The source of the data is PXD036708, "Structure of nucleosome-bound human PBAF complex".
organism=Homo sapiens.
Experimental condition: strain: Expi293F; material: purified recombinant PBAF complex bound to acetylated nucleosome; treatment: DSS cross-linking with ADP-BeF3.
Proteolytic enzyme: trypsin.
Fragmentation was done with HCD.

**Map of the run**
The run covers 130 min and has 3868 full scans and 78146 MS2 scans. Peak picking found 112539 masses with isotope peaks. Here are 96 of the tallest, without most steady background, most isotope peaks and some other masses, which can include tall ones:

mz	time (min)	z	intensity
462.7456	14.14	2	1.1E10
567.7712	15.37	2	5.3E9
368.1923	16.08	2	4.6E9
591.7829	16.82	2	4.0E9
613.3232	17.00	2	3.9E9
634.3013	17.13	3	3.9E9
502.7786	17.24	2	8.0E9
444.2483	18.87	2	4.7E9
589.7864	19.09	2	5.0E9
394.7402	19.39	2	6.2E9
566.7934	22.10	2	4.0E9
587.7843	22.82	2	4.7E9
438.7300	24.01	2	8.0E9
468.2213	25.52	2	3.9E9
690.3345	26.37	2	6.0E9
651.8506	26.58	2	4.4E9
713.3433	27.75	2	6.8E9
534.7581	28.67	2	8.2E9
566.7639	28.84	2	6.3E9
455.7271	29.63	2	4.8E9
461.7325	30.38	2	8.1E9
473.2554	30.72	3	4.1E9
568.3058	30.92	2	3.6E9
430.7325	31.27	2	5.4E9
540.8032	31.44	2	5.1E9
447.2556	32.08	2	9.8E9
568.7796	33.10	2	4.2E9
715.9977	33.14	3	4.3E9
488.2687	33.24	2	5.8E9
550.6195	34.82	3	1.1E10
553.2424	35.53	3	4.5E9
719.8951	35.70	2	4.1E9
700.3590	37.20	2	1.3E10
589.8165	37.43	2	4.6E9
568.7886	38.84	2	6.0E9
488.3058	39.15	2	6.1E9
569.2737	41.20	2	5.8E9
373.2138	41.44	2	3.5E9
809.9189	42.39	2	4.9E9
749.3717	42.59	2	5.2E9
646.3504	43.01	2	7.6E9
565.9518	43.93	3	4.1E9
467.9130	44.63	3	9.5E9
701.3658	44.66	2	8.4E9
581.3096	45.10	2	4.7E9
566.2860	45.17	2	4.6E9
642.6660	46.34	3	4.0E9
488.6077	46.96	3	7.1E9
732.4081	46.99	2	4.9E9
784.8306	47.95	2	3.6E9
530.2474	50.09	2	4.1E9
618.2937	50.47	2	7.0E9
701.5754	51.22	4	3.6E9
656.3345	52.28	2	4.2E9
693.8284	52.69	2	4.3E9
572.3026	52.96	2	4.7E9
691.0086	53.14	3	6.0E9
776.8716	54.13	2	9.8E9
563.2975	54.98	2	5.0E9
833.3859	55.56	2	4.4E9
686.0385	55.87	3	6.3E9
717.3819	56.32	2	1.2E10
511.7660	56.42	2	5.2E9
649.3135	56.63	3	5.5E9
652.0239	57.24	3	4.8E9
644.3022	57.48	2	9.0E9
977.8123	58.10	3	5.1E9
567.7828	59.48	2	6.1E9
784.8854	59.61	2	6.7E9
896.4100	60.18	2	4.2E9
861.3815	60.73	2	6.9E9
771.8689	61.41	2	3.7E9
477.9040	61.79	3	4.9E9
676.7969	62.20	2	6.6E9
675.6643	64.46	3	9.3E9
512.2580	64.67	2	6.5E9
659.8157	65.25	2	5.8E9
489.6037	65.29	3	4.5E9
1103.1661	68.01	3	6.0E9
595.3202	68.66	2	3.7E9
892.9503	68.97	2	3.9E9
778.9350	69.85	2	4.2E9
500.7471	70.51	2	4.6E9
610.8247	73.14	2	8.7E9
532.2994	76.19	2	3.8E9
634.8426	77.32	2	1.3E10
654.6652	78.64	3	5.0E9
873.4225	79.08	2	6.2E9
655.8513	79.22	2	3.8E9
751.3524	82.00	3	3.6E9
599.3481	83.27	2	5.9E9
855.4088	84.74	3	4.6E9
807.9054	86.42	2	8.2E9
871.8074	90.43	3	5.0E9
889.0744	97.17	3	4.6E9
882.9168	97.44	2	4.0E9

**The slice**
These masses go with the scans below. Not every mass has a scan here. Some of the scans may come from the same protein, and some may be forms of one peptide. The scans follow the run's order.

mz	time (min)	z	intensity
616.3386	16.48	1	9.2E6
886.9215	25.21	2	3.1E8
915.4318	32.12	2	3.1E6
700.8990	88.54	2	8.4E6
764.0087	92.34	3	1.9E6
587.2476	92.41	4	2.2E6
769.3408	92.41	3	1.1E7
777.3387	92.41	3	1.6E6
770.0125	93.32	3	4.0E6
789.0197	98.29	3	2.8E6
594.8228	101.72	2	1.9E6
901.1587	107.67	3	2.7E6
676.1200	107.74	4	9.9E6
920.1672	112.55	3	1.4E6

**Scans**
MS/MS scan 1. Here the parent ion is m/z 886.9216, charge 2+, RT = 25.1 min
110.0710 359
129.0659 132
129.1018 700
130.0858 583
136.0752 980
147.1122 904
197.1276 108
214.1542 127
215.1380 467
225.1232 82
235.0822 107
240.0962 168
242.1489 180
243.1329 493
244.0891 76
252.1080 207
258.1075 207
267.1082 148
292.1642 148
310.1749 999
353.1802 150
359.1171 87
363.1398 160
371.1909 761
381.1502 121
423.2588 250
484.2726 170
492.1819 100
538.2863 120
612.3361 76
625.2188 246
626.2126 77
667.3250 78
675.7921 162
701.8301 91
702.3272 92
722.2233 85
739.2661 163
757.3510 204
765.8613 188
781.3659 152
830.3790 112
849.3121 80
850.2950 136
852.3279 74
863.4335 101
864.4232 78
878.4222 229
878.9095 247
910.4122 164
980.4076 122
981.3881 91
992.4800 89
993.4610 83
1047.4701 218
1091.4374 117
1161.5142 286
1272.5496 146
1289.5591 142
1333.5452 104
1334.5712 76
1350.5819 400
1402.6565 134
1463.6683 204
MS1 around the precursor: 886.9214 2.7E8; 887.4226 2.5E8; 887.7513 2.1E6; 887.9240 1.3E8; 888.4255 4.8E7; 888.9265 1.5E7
First choice: IEQLQNHENEDIYK
Posterior probability: 99%
Source protein: Importin subunit alpha-3 (KPNA4, O00629)
Ion assignments: imm(H) at 110.0710, y1-18 at 129.1018, y1-17 at 130.0858, imm(Y) at 136.0752, y1 at 147.1122, internal QL-28 at 214.1542, a2 at 215.1380, b2-18 at 225.1232, internal EQ-18 at 240.0962, internal QL at 242.1489, b2 at 243.1329, internal NH at 252.1080, internal EQ at 258.1075, internal HE at 267.1082, y2-18 at 292.1642, y2 at 310.1749, b3-18 at 353.1802, internal NED at 359.1171, internal NHE-18 at 363.1398, b3 at 371.1909, internal NHE at 381.1502, y3 at 423.2588, b4 at 484.2726, y4 at 538.2863, b5 at 612.3361, y5 at 667.3250, b11^2 at 675.7921, y11^2 at 701.8301, y11^2 isotope at 702.3272, y12-17^2 at 757.3510, y12^2 at 765.8613, y6 at 781.3659, y13^2 at 830.3790, b7 at 863.4335, y7 at 910.4122, b8 at 992.4800, y8 at 1047.4701, y9 at 1161.5142, y10-17 at 1272.5496, y10 at 1289.5591, b11-17 at 1333.5452, b11 at 1350.5819, y11 at 1402.6565, b12 at 1463.6683

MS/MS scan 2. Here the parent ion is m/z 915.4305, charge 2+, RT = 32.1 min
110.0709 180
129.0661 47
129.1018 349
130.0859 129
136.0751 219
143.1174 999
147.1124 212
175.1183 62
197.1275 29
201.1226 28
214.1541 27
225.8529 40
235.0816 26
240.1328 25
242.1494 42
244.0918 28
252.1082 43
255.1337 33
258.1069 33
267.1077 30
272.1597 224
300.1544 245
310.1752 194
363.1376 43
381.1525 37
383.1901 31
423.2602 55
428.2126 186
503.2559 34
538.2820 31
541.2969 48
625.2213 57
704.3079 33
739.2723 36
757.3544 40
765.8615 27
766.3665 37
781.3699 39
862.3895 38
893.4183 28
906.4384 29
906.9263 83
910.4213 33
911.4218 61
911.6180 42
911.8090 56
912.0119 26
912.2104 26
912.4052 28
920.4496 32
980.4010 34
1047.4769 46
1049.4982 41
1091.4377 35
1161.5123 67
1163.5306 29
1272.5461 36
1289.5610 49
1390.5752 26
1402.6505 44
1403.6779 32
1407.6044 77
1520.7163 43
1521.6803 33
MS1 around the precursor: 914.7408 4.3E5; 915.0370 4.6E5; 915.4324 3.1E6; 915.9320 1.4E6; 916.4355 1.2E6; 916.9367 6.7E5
Against scan 1, this peptide measures about 57.02 Da heavier. The peaks in common include scan 1's y4, y6, y7, y8, y9, y10, y11 and y12^2. Shifted by that mass: scan 1's b2 to 300.1544, b3 to 428.2126, b4 to 541.2969, b7 to 920.4496, b8 to 1049.4982.
First choice: (+57.02)-IEQLQNHENEDIYK
Posterior probability: 60%
Other possibilities: IE(+57.02)QLQNHENEDIYK [15%]
Source protein: Importin subunit alpha-3 (KPNA4, O00629), if the peptide is right
Ion assignments, taking the likeliest candidate: imm(H) at 110.0709, y1-18 at 129.1018, y1-17 at 130.0859, imm(Y) at 136.0751, a1 at 143.1174, y1 at 147.1124, internal QL-28 at 214.1541, internal QL at 242.1494, internal EN at 244.0918, internal NH at 252.1082, internal EQ at 258.1069, internal HE at 267.1077, a2 at 272.1597, b2 at 300.1544, y2 at 310.1752, internal NHE-18 at 363.1376, internal NHE at 381.1525, y3 at 423.2602, b3 at 428.2126, y4 at 538.2820, b4 at 541.2969, b11^2 at 704.3079, y12-17^2 at 757.3544, y12^2 at 765.8615, b6-17 at 766.3665, y6 at 781.3699, p-18^2 at 906.4384, p-17^2 at 906.9263, y7 at 910.4213, b7 at 920.4496, y8 at 1047.4769, b8 at 1049.4982, y9 at 1161.5123, b9 at 1163.5306, y10-17 at 1272.5461, y10 at 1289.5610, b11-17 at 1390.5752, y11 at 1402.6505, b11 at 1407.6044

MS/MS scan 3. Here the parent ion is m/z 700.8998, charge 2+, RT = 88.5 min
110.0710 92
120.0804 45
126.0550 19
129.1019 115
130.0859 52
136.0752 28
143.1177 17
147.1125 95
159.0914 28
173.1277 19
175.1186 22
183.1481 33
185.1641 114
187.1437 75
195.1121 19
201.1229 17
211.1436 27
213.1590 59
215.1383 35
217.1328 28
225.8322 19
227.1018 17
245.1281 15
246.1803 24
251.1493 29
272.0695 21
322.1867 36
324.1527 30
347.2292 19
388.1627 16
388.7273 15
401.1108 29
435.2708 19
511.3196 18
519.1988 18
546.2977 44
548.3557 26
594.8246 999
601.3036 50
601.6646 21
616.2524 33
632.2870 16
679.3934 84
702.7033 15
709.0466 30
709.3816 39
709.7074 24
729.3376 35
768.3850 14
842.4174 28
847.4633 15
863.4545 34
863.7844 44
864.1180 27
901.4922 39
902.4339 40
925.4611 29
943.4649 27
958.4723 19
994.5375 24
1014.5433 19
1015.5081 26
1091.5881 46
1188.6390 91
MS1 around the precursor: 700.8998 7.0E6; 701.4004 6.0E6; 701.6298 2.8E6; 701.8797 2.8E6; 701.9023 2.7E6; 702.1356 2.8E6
First choice: VIPPFC(+57.02)NLLTVK
Posterior probability: 99%
Source protein: Importin subunit alpha-3 (KPNA4, O00629)
Ion assignments: imm(F) at 120.0804, y1-18 at 129.1019, y1-17 at 130.0859, y1 at 147.1125, internal TV-28 at 173.1277, internal IP-28 at 183.1481, a2 at 185.1641, internal LT-28 at 187.1437, internal PP at 195.1121, internal TV at 201.1229, internal IP at 211.1436, b2 at 213.1590, internal LT at 215.1383, internal PF-28 at 217.1328, internal PF at 245.1281, y2 at 246.1803, y3 at 347.2292, internal C(+57.02)NL at 388.1627, internal PFC(+57.02)N at 519.1988, y9^2 at 546.2977, y10^2 at 594.8246, internal PPFC(+57.02)N at 616.2524, internal PFC(+57.02)NL at 632.2870, internal PPFC(+57.02)NL at 729.3376, y7 at 847.4633, y8 at 994.5375, y9 at 1091.5881, y10 at 1188.6390

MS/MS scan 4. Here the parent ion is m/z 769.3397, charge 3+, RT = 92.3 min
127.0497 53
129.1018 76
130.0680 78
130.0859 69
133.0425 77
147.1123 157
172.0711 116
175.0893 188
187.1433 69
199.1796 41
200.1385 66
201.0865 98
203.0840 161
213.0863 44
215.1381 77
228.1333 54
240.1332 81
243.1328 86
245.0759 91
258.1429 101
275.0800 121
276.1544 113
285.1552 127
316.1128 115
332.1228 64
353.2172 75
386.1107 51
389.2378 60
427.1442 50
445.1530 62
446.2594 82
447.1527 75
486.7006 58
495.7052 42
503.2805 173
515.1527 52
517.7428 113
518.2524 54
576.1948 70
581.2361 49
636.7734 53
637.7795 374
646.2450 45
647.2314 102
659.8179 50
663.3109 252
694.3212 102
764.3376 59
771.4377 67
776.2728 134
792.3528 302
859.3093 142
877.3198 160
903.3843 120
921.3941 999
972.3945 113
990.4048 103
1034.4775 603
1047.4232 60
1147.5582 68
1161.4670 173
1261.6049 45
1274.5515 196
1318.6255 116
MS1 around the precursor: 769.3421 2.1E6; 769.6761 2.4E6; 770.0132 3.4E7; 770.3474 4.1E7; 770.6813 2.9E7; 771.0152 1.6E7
First choice: M(+15.99)AED(-18.01)EAETIGNLIEEC(+57.02)GGLEK
Posterior probability: 30%
Other possibilities: M(+15.99)AEDEAET(-18.01)IGNLIEEC(+57.02)GGLEK [25%]; M(+15.99)AEDEAE(-18.01)TIGNLIEEC(+57.02)GGLEK [10%]; M(+15.99)AE(-18.01)DEAETIGNLIEEC(+57.02)GGLEK [10%]
Source protein: Importin subunit alpha-3 (KPNA4, O00629), if the peptide is right
Ion assignments, taking the likeliest candidate: y1-18 at 129.1018, y2-17^2 at 130.0680, y1-17 at 130.0859, imm(C(cam)) at 133.0425, y1 at 147.1123, internal GN at 172.0711, internal TI-28 at 187.1433, internal NL-28 at 200.1385, internal AE at 201.0865, internal TI at 215.1381, internal NL at 228.1333, internal IE at 243.1328, y2-18 at 258.1429, internal C(+57.02)GG at 275.0800, y2 at 276.1544, internal IGN at 285.1552, y3 at 389.2378, internal AED(-18.01)E at 427.1442, y4 at 446.2594, y5 at 503.2805, y9^2 at 517.7428, y12^2 at 659.8179, y6 at 663.3109, y7 at 792.3528, y8-18 at 903.3843, y8 at 921.3941, y9 at 1034.4775, y10 at 1147.5582, y11 at 1261.6049, y12 at 1318.6255

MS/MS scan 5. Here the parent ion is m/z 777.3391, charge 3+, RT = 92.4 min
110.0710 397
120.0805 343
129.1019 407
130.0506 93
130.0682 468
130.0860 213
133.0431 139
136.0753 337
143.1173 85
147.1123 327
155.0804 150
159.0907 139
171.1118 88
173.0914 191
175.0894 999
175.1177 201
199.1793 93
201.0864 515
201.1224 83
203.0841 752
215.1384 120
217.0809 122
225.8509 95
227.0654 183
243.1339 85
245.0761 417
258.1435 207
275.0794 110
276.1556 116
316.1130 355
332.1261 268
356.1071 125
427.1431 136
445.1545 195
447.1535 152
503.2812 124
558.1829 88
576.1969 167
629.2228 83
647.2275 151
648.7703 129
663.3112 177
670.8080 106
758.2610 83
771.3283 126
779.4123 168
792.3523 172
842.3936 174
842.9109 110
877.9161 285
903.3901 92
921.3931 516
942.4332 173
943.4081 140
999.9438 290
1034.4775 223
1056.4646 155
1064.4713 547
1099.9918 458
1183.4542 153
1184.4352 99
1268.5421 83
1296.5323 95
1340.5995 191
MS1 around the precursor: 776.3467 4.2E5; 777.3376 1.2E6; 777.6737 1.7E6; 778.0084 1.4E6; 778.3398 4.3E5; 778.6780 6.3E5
First choice: unknown

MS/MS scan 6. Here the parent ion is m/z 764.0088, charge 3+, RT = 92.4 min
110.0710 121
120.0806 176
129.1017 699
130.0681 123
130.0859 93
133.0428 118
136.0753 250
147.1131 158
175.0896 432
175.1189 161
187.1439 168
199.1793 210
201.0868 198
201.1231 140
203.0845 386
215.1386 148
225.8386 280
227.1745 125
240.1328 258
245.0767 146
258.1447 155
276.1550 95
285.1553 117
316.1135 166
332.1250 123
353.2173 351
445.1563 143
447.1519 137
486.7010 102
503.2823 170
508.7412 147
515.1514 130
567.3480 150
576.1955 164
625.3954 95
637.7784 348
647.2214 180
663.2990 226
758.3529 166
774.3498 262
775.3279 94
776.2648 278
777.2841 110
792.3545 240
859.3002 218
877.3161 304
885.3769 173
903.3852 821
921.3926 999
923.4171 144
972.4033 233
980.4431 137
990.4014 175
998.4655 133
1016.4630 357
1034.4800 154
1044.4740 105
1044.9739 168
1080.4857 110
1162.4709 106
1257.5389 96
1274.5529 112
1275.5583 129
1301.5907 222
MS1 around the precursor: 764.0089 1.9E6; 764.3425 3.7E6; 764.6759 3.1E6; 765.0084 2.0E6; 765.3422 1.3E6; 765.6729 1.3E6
First choice: none found

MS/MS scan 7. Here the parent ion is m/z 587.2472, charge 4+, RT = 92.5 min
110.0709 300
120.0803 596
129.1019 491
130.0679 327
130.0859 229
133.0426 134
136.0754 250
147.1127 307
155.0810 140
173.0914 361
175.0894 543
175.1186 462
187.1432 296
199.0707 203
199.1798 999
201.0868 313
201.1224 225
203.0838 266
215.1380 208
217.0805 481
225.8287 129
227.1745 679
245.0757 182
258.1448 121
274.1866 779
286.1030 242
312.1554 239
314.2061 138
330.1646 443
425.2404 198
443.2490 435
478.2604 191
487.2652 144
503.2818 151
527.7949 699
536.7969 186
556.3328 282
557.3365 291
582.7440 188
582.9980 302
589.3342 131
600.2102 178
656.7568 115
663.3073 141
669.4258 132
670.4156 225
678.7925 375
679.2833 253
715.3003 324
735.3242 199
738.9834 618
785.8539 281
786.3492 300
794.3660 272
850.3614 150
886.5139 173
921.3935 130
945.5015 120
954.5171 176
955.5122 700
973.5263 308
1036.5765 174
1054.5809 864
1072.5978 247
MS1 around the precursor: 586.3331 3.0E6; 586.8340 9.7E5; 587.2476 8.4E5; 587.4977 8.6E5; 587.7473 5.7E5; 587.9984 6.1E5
First choice: MAEDEAETIGNLIEEC(+57.02)GGLEK with a calcium ion in place of two protons (+37.947 Da) (unlocalised)
Posterior probability: 40%
Source protein: Importin subunit alpha-3 (KPNA4, O00629), if the peptide is right
Ion assignments: y1-18 at 129.1019, y2-17^2 at 130.0679, y1-17 at 130.0859, imm(C(cam)) at 133.0426, y1 at 147.1127, a2 at 175.0894, b2 at 203.0838, y2-18 at 258.1448, y5 at 503.2818, p-18^4 at 582.7440, p-17^4 at 582.9980, y6 at 663.3073, y12^2 at 678.7925, y13^2 at 735.3242, y14^2 at 785.8539, y14^2 isotope at 786.3492, y15^2 at 850.3614

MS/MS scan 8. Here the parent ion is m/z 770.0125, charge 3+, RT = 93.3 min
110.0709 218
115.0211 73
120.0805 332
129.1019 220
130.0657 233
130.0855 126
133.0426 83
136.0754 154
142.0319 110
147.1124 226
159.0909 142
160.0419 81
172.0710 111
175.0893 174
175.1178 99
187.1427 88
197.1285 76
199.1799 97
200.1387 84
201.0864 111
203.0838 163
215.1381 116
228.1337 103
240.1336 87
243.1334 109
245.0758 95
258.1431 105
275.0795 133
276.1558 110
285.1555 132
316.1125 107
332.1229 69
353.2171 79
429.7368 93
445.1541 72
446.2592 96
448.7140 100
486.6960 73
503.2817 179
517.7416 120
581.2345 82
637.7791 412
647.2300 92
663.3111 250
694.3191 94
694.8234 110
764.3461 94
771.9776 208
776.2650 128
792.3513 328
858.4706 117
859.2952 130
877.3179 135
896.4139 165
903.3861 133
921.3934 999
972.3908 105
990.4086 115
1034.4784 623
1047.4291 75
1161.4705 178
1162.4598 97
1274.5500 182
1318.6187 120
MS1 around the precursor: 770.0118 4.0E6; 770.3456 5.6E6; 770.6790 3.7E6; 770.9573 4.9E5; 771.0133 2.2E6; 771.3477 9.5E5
First choice: MAEDEAETIGNLIEEC(+57.02)GGLEK
Posterior probability: 99%
Source protein: Importin subunit alpha-3 (KPNA4, O00629)
Ion assignments: y1-18 at 129.1019, y2-17^2 at 130.0657, y1-17 at 130.0855, imm(C(cam)) at 133.0426, y1 at 147.1124, internal GN at 172.0710, a2 at 175.0893, internal TI-28 at 187.1427, internal TI-18 at 197.1285, internal NL-28 at 200.1387, internal AE at 201.0864, b2 at 203.0838, internal TI at 215.1381, internal NL at 228.1337, internal IE at 243.1334, internal ED at 245.0758, y2-18 at 258.1431, internal C(+57.02)GG at 275.0795, y2 at 276.1558, internal IGN at 285.1555, internal AED at 316.1125, b3 at 332.1229, internal AEDE at 445.1541, y4 at 446.2592, y5 at 503.2817, y9^2 at 517.7416, b6 at 647.2300, y6 at 663.3111, p-17^3 at 764.3461, b7 at 776.2650, y7 at 792.3513, b8 at 877.3179, y8-18 at 903.3861, y8 at 921.3934, b9-18 at 972.3908, b9 at 990.4086, y9 at 1034.4784, b10 at 1047.4291, b11 at 1161.4705, b12 at 1274.5500, y12 at 1318.6187

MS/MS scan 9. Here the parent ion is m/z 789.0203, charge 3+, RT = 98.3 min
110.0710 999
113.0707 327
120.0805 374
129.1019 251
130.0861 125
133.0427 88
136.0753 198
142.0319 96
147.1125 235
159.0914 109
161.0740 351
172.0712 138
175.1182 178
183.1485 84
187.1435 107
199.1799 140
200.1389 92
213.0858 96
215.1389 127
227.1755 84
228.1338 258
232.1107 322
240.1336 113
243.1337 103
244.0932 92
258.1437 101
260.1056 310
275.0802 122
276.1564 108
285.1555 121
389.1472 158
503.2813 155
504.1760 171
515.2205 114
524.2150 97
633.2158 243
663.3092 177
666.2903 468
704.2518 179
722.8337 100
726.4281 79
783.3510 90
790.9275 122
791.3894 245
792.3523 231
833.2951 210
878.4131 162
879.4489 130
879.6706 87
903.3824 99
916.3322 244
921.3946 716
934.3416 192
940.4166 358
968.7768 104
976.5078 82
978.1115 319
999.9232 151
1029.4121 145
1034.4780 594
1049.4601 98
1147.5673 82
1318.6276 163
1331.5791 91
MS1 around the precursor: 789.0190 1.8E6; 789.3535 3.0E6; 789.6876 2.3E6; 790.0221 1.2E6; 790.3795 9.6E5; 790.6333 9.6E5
First choice: M(+57.02)AEDEAETIGNLIEEC(+57.02)GGLEK
Posterior probability: 35%
Other possibilities: (+57.02)-MAEDEAETIGNLIEEC(+57.02)GGLEK [35%]
Source protein: Importin subunit alpha-3 (KPNA4, O00629), if the peptide is right
Ion assignments, taking the likeliest candidate: y1-18 at 129.1019, y1-17 at 130.0861, imm(C(cam)) at 133.0427, y1 at 147.1125, a1 at 161.0740, internal GN at 172.0712, internal TI-28 at 187.1435, internal LI-28 at 199.1799, internal NL-28 at 200.1389, internal TI at 215.1389, internal LI at 227.1755, internal NL at 228.1338, a2 at 232.1107, internal IE at 243.1337, y2-18 at 258.1437, b2 at 260.1056, internal C(+57.02)GG at 275.0802, y2 at 276.1564, internal IGN at 285.1555, b3 at 389.1472, y5 at 503.2813, b4 at 504.1760, b5 at 633.2158, y6 at 663.3092, b6 at 704.2518, p-17^3 at 783.3510, y7 at 792.3523, b7 at 833.2951, y8-18 at 903.3824, b8-18 at 916.3322, y8 at 921.3946, b8 at 934.3416, b9-18 at 1029.4121, y9 at 1034.4780, y10 at 1147.5673, y12 at 1318.6276, b12 at 1331.5791

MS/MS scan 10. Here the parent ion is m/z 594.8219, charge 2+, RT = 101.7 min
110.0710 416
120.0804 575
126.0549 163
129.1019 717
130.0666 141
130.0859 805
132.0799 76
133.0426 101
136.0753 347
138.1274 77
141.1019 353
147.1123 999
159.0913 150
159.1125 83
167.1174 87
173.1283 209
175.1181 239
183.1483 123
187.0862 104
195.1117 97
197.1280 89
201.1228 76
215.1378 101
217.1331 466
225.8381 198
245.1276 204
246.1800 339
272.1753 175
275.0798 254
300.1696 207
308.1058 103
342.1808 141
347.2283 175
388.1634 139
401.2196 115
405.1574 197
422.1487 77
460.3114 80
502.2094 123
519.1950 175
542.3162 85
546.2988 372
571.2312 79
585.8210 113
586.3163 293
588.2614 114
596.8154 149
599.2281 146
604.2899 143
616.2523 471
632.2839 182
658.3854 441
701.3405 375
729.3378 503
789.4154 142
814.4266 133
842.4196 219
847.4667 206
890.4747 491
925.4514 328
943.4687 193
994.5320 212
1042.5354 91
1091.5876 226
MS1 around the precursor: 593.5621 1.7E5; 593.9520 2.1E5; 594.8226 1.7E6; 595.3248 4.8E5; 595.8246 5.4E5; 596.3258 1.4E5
Compared with scan 3, the neutral mass is about 212.16 Da lighter. The peaks in common include scan 3's y1, y2, y3, y7, y8, y9 and y9^2.
First choice: PPFC(+57.02)NLLTVK
Posterior probability: 99%
Source protein: Importin subunit alpha-3 (KPNA4, O00629)
Ion assignments: imm(F) at 120.0804, y1-18 at 129.1019, y1-17 at 130.0859, imm(C(cam)) at 133.0426, y1 at 147.1123, a2 at 167.1174, internal TV-28 at 173.1283, b2 at 195.1117, internal LT-18 at 197.1280, internal TV at 201.1228, internal LT at 215.1378, internal PF-28 at 217.1331, internal PF at 245.1276, y2 at 246.1800, internal C(+57.02)N at 275.0798, internal FC(+57.02) at 308.1058, b3 at 342.1808, y3 at 347.2283, internal C(+57.02)NL at 388.1634, internal PFC(+57.02) at 405.1574, internal FC(+57.02)N at 422.1487, y4 at 460.3114, b4 at 502.2094, y9^2 at 546.2988, p-18^2 at 585.8210, p-17^2 at 586.3163, a5 at 588.2614, b5-17 at 599.2281, b5 at 616.2523, internal PFC(+57.02)NL at 632.2839, a6 at 701.3405, b6 at 729.3378, a7 at 814.4266, b7 at 842.4196, y7 at 847.4667, b8-18 at 925.4514, b8 at 943.4687, y8 at 994.5320, b9 at 1042.5354, y9 at 1091.5876

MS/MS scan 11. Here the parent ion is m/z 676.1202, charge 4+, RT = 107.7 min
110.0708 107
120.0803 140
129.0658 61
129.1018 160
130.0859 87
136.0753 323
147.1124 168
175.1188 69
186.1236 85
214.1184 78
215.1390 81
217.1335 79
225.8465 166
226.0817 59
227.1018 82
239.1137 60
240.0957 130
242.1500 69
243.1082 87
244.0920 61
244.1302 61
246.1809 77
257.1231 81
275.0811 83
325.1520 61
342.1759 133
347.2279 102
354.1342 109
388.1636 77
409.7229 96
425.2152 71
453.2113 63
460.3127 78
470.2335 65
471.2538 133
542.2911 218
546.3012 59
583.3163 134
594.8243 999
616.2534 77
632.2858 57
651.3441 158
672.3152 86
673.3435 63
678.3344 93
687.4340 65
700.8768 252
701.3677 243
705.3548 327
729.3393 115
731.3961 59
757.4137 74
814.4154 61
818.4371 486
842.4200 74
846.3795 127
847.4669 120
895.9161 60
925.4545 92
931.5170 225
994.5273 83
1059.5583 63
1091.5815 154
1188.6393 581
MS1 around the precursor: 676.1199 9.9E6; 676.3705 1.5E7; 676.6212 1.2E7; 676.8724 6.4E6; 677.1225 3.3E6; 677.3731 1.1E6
Against scan 3, the neutral mass is about 1300.67 Da heavier. The peaks in common include scan 3's y2, y3, y7, y8, y9, y9^2, y10 and y10^2.
First choice: KDQVAYLIQQNVIPPFC(+57.02)NLLTVK
Posterior probability: 99%
Source protein: Importin subunit alpha-3 (KPNA4, O00629)
Ion assignments: imm(F) at 120.0803, y1-18 at 129.1018, y1-17 at 130.0859, imm(Y) at 136.0753, y1 at 147.1124, internal NV-28 at 186.1236, internal NV at 214.1184, internal LT at 215.1390, b2-17 at 227.1018, internal IQ at 242.1500, internal QN at 243.1082, internal DQ at 244.0920, b2 at 244.1302, y2 at 246.1809, internal QQ at 257.1231, internal C(+57.02)N at 275.0811, internal QNV at 342.1759, y3 at 347.2279, internal C(+57.02)NL at 388.1636, b7^2 at 409.7229, y4 at 460.3127, internal QQNV at 470.2335, b4 at 471.2538, b5 at 542.2911, y9^2 at 546.3012, y10^2 at 594.8243, internal PPFC(+57.02)N at 616.2534, internal PFC(+57.02)NL at 632.2858, b11^2 at 651.3441, y6 at 687.4340, b12^2 at 700.8768, b6 at 705.3548, internal PPFC(+57.02)NL at 729.3393, b13^2 at 757.4137, b7 at 818.4371, y7 at 847.4669, b8 at 931.5170, y8 at 994.5273, y9 at 1091.5815, y10 at 1188.6393

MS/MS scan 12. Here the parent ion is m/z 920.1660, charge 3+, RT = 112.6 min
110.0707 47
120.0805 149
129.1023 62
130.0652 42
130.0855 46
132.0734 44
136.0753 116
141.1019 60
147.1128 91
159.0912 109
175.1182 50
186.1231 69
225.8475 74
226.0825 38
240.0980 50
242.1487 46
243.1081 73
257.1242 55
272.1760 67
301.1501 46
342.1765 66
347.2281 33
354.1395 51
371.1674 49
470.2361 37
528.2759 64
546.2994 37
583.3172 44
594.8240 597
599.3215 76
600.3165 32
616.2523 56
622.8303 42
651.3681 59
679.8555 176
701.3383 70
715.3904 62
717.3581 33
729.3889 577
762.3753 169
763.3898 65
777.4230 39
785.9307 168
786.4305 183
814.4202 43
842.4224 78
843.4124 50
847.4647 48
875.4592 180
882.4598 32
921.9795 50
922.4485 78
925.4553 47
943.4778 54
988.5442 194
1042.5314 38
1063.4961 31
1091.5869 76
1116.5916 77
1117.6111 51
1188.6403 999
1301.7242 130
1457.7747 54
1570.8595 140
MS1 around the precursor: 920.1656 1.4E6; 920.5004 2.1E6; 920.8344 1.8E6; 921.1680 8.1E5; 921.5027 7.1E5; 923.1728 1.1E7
Against scan 11, the neutral mass is about 57.02 Da heavier. Recurring here: scan 11's y1, y3, y7, y9, y9^2, y10 and y10^2. Shifted by that mass: that scan's b2 to 301.1501, b4 to 528.2759, b6 to 762.3753, b7 to 875.4592, b8 to 988.5442.
First choice: K(+57.02)DQVAYLIQQNVIPPFC(+57.02)NLLTVK
Posterior probability: 70%
Other possibilities: (+57.02)-KDQVAYLIQQNVIPPFC(+57.02)NLLTVK [10%]; KD(+57.02)QVAYLIQQNVIPPFC(+57.02)NLLTVK [5%]
Source protein: Importin subunit alpha-3 (KPNA4, O00629)
Ion assignments, taking the likeliest candidate: imm(F) at 120.0805, y1-18 at 129.1023, y1-17 at 130.0855, imm(Y) at 136.0753, y1 at 147.1128, internal IQ at 242.1487, internal QN at 243.1081, internal QQ at 257.1242, b2 at 301.1501, internal QNV at 342.1765, y3 at 347.2281, internal QQN at 371.1674, internal QQNV at 470.2361, b4 at 528.2759, y9^2 at 546.2994, y10^2 at 594.8240, internal PPFC(+57.02)N at 616.2523, b10^2 at 622.8303, y11^2 at 651.3681, b11^2 at 679.8555, b12^2 at 729.3889, b6 at 762.3753, b13-17^2 at 777.4230, b13^2 at 785.9307, b13^2 isotope at 786.4305, y7 at 847.4647, b7 at 875.4592, b8 at 988.5442, y9 at 1091.5869, b9 at 1116.5916, y10 at 1188.6403, y11 at 1301.7242, b12 at 1457.7747, b13 at 1570.8595

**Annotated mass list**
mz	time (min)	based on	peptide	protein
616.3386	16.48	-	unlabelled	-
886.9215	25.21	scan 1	IEQLQNHENEDIYK	KPNA4
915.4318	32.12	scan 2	(+57.02)-IEQLQNHENEDIYK (uncertain)	KPNA4, if the peptide is right
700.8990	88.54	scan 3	VIPPFC(+57.02)NLLTVK	KPNA4
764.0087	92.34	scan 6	unlabelled	-
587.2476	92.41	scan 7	MAEDEAETIGNLIEEC(+57.02)GGLEK, carrying a calcium ion in place of two protons (+37.947 Da) at an undetermined site (only a guess)	KPNA4, if the peptide is right
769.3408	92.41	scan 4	M(+15.99)AED(-18.01)EAETIGNLIEEC(+57.02)GGLEK (only a guess)	KPNA4, if the peptide is right
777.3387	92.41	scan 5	unlabelled	-
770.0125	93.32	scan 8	MAEDEAETIGNLIEEC(+57.02)GGLEK	KPNA4
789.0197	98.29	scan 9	M(+57.02)AEDEAETIGNLIEEC(+57.02)GGLEK (only a guess)	KPNA4, if the peptide is right
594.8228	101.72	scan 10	PPFC(+57.02)NLLTVK	KPNA4
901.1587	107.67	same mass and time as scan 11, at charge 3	KDQVAYLIQQNVIPPFC(+57.02)NLLTVK	KPNA4
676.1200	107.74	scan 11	KDQVAYLIQQNVIPPFC(+57.02)NLLTVK	KPNA4
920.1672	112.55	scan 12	K(+57.02)DQVAYLIQQNVIPPFC(+57.02)NLLTVK (site uncertain)	KPNA4

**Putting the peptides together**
- Scans 1, 3, 8, 10, 11 and 12: 5 peptides of Importin subunit alpha-3 (KPNA4, O00629). These scans cover residues 401-423 and 441-475 of its 521 residues. Scans 2, 4, 7 and 9 may belong here too.